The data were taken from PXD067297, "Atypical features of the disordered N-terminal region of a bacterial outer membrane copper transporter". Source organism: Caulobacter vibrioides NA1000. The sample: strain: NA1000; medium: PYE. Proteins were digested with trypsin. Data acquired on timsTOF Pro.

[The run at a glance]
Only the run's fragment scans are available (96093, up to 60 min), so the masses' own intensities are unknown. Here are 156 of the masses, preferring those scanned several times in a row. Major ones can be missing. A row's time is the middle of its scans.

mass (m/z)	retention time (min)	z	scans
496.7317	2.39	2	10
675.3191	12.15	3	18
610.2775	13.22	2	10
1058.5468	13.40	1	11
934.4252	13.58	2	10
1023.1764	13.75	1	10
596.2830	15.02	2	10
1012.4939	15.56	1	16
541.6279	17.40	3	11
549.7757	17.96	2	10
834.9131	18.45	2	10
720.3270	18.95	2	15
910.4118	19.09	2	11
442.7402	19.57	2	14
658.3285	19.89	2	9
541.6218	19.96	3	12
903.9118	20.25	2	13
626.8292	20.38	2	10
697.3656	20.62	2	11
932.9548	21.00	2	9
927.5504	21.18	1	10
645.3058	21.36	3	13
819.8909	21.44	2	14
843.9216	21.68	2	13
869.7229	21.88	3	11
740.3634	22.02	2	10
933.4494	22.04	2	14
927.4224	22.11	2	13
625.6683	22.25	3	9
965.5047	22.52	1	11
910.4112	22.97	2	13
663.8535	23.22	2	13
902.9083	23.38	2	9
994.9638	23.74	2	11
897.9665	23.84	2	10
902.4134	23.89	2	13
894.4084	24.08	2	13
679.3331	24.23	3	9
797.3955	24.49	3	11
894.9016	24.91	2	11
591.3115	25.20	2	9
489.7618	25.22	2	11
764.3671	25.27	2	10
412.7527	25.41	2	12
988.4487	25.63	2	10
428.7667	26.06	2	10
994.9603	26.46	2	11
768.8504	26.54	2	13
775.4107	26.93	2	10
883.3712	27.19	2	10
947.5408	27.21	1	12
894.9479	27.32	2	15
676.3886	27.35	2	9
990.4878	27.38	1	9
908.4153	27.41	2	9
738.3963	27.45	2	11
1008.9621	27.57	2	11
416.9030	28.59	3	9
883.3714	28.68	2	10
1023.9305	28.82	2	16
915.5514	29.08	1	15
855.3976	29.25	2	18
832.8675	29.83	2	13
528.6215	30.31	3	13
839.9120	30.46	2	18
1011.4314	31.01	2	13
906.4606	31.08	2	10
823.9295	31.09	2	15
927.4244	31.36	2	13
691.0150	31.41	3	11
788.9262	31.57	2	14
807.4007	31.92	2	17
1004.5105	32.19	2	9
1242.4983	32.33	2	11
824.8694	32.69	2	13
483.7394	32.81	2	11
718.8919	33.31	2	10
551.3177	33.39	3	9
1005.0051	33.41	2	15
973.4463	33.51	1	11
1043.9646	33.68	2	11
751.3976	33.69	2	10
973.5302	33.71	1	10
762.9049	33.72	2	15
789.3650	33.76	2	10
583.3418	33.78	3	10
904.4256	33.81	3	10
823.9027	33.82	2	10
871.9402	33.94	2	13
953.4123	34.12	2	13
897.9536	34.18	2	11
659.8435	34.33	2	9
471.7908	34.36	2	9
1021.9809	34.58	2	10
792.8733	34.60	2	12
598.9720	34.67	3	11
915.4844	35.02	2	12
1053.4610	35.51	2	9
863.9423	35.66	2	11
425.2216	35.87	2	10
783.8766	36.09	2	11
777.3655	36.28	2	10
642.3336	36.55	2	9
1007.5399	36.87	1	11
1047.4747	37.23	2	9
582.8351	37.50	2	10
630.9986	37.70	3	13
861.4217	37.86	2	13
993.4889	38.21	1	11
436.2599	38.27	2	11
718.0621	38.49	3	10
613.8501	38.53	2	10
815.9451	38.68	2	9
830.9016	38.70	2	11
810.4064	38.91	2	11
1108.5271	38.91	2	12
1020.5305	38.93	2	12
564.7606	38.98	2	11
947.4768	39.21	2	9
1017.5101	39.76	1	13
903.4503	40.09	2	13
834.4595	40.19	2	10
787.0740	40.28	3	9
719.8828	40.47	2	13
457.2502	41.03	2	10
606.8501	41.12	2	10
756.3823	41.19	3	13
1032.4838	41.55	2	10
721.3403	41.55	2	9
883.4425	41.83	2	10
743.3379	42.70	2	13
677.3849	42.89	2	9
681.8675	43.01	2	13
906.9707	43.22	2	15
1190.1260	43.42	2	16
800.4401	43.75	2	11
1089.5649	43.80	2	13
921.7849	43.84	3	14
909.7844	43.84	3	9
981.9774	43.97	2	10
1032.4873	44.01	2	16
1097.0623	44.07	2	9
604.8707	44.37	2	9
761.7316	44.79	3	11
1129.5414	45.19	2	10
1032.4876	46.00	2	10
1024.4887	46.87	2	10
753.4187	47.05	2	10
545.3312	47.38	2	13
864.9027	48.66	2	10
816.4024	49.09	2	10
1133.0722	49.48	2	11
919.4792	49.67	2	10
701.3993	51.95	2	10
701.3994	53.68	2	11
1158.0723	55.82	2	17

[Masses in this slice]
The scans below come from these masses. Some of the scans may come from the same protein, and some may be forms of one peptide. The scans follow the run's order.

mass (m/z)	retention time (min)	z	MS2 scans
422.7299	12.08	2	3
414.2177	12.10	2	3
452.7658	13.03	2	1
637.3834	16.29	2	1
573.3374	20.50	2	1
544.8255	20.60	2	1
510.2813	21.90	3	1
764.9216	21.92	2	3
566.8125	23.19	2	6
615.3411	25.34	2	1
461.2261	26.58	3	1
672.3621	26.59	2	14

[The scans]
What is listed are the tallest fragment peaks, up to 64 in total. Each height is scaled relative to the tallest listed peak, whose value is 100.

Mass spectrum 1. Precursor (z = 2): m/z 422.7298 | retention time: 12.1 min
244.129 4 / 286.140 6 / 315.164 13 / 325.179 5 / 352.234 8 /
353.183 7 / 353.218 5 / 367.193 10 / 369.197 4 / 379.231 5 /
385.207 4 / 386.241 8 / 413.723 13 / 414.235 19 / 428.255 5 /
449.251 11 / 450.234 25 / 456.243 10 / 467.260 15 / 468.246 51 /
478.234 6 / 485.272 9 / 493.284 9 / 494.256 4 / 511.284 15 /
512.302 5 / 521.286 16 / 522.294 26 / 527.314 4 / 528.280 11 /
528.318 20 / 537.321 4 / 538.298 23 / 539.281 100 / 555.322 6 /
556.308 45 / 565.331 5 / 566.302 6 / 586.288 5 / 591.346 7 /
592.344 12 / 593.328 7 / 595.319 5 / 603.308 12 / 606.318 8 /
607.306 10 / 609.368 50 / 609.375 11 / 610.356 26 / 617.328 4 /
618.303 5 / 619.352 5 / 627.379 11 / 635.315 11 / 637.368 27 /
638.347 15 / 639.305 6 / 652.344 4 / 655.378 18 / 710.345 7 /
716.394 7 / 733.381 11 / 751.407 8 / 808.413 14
Matched peaks: 244.129 = KD internal, 286.140 = DAV internal, 315.164 = KDA internal, 352.234 = b3-H2O, 353.218 = b3-NH3, 413.723 = prec-H2O²⁺, 414.235 = KDAV internal, 467.260 = b4-H2O, 468.246 = b4-NH3, 485.272 = b4, 538.298 = b5-H2O, 539.281 = b5-NH3, 556.308 = b5, 586.288 = y6-NH3, 603.308 = y6, 627.379 = a6, 637.368 = b6-H2O, 638.347 = b6-NH3, 655.378 = b6, 716.394 = y7, 751.407 = b7-H2O
Proposed peptides: {"QLKDAVNG": 0.99}

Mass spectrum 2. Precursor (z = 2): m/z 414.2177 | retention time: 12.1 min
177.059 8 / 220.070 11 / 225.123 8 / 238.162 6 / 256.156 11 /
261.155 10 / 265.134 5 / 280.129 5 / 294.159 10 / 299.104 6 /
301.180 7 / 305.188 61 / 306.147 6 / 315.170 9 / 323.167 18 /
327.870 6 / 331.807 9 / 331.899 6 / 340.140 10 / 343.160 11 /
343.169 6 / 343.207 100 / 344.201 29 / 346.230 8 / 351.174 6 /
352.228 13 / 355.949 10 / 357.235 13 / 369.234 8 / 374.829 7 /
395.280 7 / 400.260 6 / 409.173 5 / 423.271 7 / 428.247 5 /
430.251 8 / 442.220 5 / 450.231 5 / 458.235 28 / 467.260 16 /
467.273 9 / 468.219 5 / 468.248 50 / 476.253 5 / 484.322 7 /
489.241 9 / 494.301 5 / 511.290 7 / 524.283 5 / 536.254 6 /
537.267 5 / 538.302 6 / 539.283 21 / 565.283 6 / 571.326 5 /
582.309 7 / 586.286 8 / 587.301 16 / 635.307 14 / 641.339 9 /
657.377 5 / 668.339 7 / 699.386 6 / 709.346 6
Matched peaks: 225.123 = b2, 343.160 = y4-NH3, 450.231 = b4-H2O, 468.248 = b4, 511.290 = a5, 539.283 = b5, 586.286 = y6-NH3
Proposed peptides: {"[-17.0265]-QLKDAVNG": 0.90}

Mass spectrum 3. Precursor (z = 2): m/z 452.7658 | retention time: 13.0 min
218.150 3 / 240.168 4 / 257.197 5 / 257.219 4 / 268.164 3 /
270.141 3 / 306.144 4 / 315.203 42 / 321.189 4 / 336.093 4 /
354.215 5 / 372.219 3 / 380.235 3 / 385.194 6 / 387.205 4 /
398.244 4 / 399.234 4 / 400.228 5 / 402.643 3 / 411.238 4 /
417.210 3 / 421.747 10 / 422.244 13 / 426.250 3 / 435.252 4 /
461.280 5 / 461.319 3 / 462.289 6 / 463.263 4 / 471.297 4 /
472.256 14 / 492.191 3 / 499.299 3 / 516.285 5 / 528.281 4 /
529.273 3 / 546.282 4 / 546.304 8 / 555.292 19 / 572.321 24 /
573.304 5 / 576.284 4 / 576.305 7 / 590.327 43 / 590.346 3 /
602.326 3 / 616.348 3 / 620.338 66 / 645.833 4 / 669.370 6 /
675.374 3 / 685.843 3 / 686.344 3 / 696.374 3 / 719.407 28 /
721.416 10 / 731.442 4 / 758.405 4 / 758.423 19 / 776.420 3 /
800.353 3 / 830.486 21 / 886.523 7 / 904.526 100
Matched peaks: 218.150 = y2, 257.197 = a2, 268.164 = b2-NH3, 306.144 = GFT internal, 315.203 = y3, 398.244 = y4-H2O, 417.210 = FTPA internal, 472.256 = b4-NH3, 572.321 = b5-H2O, 573.304 = b5-NH3, 590.327 = b5, 602.326 = y6-H2O, 620.338 = y6, 669.370 = b6-H2O, 719.407 = y7, 758.423 = b7, 904.526 = prec
Proposed peptides: {"K[+57.0215]VGFTPAK": 0.60, "[+57.0215]-KVGFTPAK": 0.15}

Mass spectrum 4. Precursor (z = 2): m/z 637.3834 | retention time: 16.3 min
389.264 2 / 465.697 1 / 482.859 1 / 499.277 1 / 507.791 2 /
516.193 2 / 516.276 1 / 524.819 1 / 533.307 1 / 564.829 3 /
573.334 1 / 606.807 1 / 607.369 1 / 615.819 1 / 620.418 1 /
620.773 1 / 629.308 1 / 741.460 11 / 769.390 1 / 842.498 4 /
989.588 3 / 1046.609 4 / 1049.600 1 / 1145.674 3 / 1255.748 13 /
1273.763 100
Matched peaks: 499.277 = b9-NH3²⁺, 507.791 = b9²⁺, 516.276 = b5-NH3, 533.307 = b5, 564.829 = y10-NH3²⁺, 573.334 = y10²⁺, 741.460 = y6, 842.498 = y7, 989.588 = y8, 1046.609 = y9, 1145.674 = y10, 1273.763 = prec
Proposed peptides: {"KVGFTPAK[+57.0215]QLK": 0.70}

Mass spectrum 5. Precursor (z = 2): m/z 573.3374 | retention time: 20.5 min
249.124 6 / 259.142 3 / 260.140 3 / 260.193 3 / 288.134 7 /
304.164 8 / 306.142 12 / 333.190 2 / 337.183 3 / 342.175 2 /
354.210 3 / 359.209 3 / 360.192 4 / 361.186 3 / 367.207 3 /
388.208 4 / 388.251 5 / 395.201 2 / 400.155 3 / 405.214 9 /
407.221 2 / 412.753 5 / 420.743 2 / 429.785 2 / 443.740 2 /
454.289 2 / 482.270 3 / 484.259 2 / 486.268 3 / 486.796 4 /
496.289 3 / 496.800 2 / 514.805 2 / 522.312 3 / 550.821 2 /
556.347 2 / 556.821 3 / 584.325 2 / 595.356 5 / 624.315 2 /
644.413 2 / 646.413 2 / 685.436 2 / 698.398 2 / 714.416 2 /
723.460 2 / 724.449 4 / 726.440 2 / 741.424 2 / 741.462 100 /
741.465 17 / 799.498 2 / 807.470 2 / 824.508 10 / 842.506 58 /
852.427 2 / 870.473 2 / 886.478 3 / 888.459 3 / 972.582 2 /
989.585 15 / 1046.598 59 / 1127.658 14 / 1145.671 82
Matched peaks: 249.124 = FT internal, 260.193 = y2, 288.134 = GFT-H2O internal, 304.164 = b3, 306.142 = GFT internal, 388.251 = y3, 405.214 = b4, 412.753 = y7-H2O²⁺, 443.740 = b8²⁺, 482.270 = PAK[+57.0215]Q internal, 484.259 = b5-H2O, 514.805 = y9-H2O²⁺, 556.347 = y4-NH3, 595.356 = PAK[+57.0215]QL internal, 644.413 = y5, 724.449 = y6-NH3, 741.462 = y6, 824.508 = y7-H2O, 842.506 = y7, 886.478 = b8, 989.585 = y8, 1046.598 = y9, 1145.671 = prec
Proposed peptides: {"VGFTPAK[+57.0215]QLK": 0.75}

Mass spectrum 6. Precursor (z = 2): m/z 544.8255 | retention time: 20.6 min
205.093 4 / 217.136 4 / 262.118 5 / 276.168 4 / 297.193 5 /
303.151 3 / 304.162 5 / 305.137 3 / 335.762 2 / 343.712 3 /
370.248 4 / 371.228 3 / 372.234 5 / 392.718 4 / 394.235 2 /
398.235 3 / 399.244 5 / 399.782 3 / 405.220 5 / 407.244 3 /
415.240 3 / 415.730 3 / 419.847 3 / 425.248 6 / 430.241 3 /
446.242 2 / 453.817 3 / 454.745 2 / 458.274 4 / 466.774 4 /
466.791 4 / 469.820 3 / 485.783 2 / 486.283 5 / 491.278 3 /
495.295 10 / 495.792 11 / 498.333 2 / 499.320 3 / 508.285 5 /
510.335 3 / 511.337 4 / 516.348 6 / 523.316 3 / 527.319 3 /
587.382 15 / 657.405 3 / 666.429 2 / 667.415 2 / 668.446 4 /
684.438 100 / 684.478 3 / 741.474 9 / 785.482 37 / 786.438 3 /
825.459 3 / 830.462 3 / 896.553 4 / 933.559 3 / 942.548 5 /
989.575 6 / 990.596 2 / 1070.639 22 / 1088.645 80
Matched peaks: 276.168 = a3, 297.193 = PAK internal, 304.162 = b3, 371.228 = y3-NH3, 405.220 = b4, 415.240 = b8²⁺, 425.248 = PAKQ internal, 458.274 = y8-NH3²⁺, 466.774 = y8²⁺, 486.283 = y9-H2O²⁺, 495.295 = y9²⁺, 495.792 = y9²⁺ isotope, 499.320 = y4-NH3, 516.348 = y4, 587.382 = y5, 667.415 = y6-NH3, 684.438 = y6, 785.482 = y7, 942.548 = b9, 989.575 = y9, 1088.645 = prec
Proposed peptides: {"VGFTPAKQLK": 0.99}

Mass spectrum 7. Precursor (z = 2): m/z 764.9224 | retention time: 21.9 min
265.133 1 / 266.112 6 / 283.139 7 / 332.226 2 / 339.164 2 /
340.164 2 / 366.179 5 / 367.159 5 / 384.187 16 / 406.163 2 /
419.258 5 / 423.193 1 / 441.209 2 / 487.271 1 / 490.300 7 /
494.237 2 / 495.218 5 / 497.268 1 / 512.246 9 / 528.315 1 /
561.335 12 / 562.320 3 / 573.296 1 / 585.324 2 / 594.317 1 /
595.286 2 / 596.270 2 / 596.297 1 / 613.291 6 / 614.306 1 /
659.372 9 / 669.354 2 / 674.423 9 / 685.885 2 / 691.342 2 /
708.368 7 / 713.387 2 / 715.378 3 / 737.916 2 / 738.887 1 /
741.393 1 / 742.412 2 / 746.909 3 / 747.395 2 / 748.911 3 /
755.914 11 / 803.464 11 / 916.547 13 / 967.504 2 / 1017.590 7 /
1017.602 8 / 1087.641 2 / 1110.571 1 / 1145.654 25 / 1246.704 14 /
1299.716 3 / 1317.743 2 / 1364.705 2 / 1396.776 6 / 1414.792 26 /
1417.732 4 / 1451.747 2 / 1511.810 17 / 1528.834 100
Matched peaks: 265.133 = b3-H2O, 266.112 = b3-NH3, 283.139 = b3, 332.226 = y2, 366.179 = b4-H2O, 367.159 = b4-NH3, 384.187 = b4, 419.258 = y3, 423.193 = b5-H2O, 441.209 = b5, 490.300 = y4, 494.237 = b6-H2O, 495.218 = b6-NH3, 512.246 = b6, 561.335 = y5, 595.286 = b7-H2O, 596.270 = b7-NH3, 613.291 = b7, 659.372 = y13²⁺, 674.423 = y6, 708.368 = b8-H2O, 755.914 = prec-H2O²⁺, 803.464 = y7, 916.547 = y8, 1017.590 = y9, 1110.571 = b12, 1145.654 = y11, 1246.704 = y12, 1299.716 = y13-H2O, 1317.743 = y13, 1364.705 = b14-H2O, 1396.776 = y14-H2O, 1414.792 = y14, 1528.834 = prec
Proposed peptides: {"NPATGATIEIAASK[+57.0215]K": 0.70, "NPATGATIEIAASKK[+57.0215]": 0.05}

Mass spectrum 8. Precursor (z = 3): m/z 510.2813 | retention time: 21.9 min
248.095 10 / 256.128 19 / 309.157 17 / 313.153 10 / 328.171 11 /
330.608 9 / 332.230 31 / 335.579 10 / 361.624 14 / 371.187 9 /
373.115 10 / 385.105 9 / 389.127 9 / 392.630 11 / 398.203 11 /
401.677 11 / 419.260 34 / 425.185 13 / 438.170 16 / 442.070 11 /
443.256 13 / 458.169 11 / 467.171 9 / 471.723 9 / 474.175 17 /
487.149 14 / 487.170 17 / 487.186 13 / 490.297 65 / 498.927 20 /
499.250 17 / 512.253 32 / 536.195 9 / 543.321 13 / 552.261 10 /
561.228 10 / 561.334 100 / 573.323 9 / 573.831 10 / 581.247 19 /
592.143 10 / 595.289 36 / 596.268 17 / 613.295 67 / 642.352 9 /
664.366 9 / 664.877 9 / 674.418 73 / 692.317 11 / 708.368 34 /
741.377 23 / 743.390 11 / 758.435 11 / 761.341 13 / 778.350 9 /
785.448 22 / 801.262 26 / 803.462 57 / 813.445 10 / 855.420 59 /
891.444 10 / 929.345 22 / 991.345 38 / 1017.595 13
Matched peaks: 332.230 = y2, 398.203 = PATGA internal, 419.260 = y3, 490.297 = y4, 499.250 = PATGAT internal, 512.253 = b6, 543.321 = y5-H2O, 561.334 = y5, 573.323 = y11²⁺, 595.289 = b7-H2O, 596.268 = b7-NH3, 613.295 = b7, 674.418 = y6, 708.368 = b8-H2O, 785.448 = y7-H2O, 803.462 = y7, 855.420 = b9, 1017.595 = y9
Proposed peptides: {"NPATGATIEIAASK[+57.0215]K": 0.70, "NPATGATIEIAASKK[+57.0215]": 0.05}

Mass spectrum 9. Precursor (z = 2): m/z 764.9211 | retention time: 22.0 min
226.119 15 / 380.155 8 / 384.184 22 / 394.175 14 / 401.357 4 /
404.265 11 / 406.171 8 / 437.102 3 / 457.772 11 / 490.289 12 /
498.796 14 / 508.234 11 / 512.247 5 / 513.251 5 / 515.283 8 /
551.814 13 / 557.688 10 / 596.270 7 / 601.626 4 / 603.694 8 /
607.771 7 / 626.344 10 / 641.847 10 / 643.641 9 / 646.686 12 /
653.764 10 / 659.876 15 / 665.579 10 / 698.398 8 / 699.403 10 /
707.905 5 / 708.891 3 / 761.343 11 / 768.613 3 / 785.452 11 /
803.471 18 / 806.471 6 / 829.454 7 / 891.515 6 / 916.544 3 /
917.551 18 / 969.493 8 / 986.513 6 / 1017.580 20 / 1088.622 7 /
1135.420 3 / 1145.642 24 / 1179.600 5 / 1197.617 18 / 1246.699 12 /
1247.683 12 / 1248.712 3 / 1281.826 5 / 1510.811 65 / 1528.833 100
Matched peaks: 384.184 = b4, 490.289 = y4, 512.247 = b6, 596.270 = b7-NH3, 707.905 = y14²⁺, 785.452 = y7-H2O, 803.471 = y7, 916.544 = y8, 1017.580 = y9, 1088.622 = y10, 1145.642 = y11, 1179.600 = b13-H2O, 1197.617 = b13, 1246.699 = y12, 1528.833 = prec
Proposed peptides: {"NPATGATIEIAASK[+57.0215]K": 0.65, "NPATGATIEIAASKK[+57.0215]": 0.05}

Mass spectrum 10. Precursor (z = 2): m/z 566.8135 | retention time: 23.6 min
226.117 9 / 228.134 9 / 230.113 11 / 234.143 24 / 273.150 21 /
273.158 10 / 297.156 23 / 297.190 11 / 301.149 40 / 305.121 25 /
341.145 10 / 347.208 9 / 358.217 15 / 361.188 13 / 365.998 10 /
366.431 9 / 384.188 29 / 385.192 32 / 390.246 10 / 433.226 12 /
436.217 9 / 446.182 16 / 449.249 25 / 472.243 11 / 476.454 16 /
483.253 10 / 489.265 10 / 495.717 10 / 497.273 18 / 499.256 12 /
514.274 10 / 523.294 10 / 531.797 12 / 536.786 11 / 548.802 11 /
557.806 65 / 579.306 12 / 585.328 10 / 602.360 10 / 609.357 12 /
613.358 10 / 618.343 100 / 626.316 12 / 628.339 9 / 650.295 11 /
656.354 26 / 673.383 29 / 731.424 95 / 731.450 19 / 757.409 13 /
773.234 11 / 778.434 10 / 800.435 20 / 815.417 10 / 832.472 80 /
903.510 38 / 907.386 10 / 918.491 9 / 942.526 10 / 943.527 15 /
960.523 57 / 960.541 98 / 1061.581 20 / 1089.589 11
Matched peaks: 230.113 = b3, 234.143 = y2, 301.149 = b4, 384.188 = b5-H2O, 497.273 = b6-H2O, 557.806 = prec-H2O²⁺, 618.343 = y6, 626.316 = b7-H2O, 731.424 = y7, 757.409 = b8, 832.472 = y8, 903.510 = y9, 942.526 = y10-H2O, 960.541 = y10, 1061.581 = y11
Proposed peptides: {"ATGATIEIAASK": 0.99}

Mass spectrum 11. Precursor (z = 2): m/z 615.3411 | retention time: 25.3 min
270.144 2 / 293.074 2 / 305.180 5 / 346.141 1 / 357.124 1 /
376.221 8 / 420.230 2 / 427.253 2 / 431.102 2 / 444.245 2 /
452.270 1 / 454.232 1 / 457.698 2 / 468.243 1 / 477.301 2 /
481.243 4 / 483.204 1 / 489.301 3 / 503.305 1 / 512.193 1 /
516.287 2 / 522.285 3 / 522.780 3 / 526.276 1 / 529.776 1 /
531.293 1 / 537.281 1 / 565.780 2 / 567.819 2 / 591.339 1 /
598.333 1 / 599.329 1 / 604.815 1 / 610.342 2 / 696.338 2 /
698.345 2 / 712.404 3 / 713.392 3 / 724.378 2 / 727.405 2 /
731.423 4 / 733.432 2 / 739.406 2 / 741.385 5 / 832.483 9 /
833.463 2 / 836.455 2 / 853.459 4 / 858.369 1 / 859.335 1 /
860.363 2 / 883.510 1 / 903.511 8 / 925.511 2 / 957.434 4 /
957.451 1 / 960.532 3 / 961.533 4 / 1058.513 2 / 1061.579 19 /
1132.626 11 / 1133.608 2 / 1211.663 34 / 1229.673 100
Relative to scan 10, the neutral mass is about 97.06 Da heavier. The peaks in common include that scan's y7, y8, y9, y10 and y11.
Matched peaks: 270.144 = b3, 305.180 = y3, 376.221 = y4, 427.253 = IEIA internal, 452.270 = y9²⁺, 481.243 = b6-H2O, 489.301 = y5, 522.285 = y11-H2O²⁺, 522.780 = y11-NH3²⁺, 531.293 = y11²⁺, 731.423 = y7, 741.385 = b8, 832.483 = y8, 836.455 = b9-H2O, 903.511 = y9, 925.511 = b10, 960.532 = y10, 1061.579 = y11, 1132.626 = y12, 1229.673 = prec
Proposed peptides: {"PATGATIEIAASK": 0.99}

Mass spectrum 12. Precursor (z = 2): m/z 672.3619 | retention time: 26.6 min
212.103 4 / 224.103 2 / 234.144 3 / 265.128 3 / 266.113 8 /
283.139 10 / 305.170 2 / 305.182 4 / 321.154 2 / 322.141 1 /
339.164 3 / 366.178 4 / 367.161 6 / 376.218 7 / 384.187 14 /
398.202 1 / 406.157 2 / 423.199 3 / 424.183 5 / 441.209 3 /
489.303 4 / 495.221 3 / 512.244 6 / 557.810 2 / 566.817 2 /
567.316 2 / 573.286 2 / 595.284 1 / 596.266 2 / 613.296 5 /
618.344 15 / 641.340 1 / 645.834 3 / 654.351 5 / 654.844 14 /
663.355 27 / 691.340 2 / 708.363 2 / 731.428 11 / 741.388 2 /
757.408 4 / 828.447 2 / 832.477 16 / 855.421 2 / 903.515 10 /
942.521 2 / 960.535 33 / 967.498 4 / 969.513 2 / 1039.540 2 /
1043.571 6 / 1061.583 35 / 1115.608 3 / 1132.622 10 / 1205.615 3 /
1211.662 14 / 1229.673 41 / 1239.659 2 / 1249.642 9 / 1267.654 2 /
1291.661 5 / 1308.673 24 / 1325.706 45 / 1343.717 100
Relative to scan 11, the neutral mass is about 114.04 Da heavier. Recurring here: that scan's y4, y5, y7, y8, y9, y10, y11 and y12. Moved by the same mass: that scan's b3 to 384.187 (b4 here), b8 to 855.421 (b9 here), b10 to 1039.540 (b11 here).
Matched peaks: 212.103 = b2, 234.144 = y2, 265.128 = b3-H2O, 266.113 = b3-NH3, 283.139 = b3, 305.182 = y3, 366.178 = b4-H2O, 367.161 = b4-NH3, 376.218 = y4, 384.187 = b4, 398.202 = PATGA internal, 423.199 = b5-H2O, 424.183 = b5-NH3, 441.209 = b5, 489.303 = y5, 495.221 = b6-NH3, 512.244 = b6, 557.810 = y12-H2O²⁺, 566.817 = y12²⁺, 567.316 = y12²⁺ isotope, 595.284 = b7-H2O, 596.266 = b7-NH3, 613.296 = b7, 618.344 = y6, 663.355 = prec-H2O²⁺, 708.363 = b8-H2O, 731.428 = y7, 832.477 = y8, 855.421 = b9, 903.515 = y9, 942.521 = y10-H2O, 960.535 = y10, 1039.540 = b11, 1043.571 = y11-H2O, 1061.583 = y11, 1132.622 = y12, 1211.662 = y13-H2O, 1229.673 = y13, 1343.717 = prec
Proposed peptides: {"NPATGATIEIAASK": 0.99}

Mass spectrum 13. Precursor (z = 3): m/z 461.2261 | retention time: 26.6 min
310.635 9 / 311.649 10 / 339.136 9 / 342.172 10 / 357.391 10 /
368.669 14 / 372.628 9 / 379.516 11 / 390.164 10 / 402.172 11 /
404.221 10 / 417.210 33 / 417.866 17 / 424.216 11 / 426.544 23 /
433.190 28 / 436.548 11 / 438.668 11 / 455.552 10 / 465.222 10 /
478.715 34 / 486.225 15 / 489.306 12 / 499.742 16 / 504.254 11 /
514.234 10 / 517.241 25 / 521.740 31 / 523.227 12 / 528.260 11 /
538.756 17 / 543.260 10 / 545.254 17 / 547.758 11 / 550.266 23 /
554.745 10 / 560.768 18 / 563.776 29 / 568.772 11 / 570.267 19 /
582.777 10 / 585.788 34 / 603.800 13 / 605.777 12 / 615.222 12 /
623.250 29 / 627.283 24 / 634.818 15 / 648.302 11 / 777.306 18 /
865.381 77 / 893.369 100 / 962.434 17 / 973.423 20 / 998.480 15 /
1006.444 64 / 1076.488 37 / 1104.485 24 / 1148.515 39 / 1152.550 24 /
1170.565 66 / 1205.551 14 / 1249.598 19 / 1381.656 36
Matched peaks: -
Proposed peptides: not identified

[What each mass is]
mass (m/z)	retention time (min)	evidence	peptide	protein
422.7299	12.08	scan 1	QLKDAVNG	DNA-binding protein HU (A0A0H3CAE3)
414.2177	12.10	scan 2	[-17.0265]-QLKDAVNG	DNA-binding protein HU (A0A0H3CAE3)
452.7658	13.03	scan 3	K[+57.0215]VGFTPAK (uncertain)	DNA-binding protein HU (A0A0H3CAE3), if the peptide is right
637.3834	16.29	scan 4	KVGFTPAK[+57.0215]QLK (uncertain)	DNA-binding protein HU (A0A0H3CAE3), if the peptide is right
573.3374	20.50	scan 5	VGFTPAK[+57.0215]QLK (uncertain)	DNA-binding protein HU (A0A0H3CAE3), if the peptide is right
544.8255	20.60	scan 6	VGFTPAKQLK	DNA-binding protein HU (A0A0H3CAE3)
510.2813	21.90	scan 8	NPATGATIEIAASK[+57.0215]K (uncertain)	DNA-binding protein HU (A0A0H3CAE3), if the peptide is right
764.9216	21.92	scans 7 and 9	NPATGATIEIAASK[+57.0215]K (uncertain)	DNA-binding protein HU (A0A0H3CAE3), if the peptide is right
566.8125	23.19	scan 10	ATGATIEIAASK	DNA-binding protein HU (A0A0H3CAE3)
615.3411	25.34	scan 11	PATGATIEIAASK	DNA-binding protein HU (A0A0H3CAE3)
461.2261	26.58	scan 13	no label	-
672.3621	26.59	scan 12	NPATGATIEIAASK	DNA-binding protein HU (A0A0H3CAE3)

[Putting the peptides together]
- Scans 1, 2, 6, 10, 11 and 12: 5 peptides of DNA-binding protein HU (CCNA_02416, A0A0H3CAE3). These scans cover residues 63-76 and 78-92 of its 92 residues. Scans 3, 4, 5, 7, 8 and 9 may belong here too.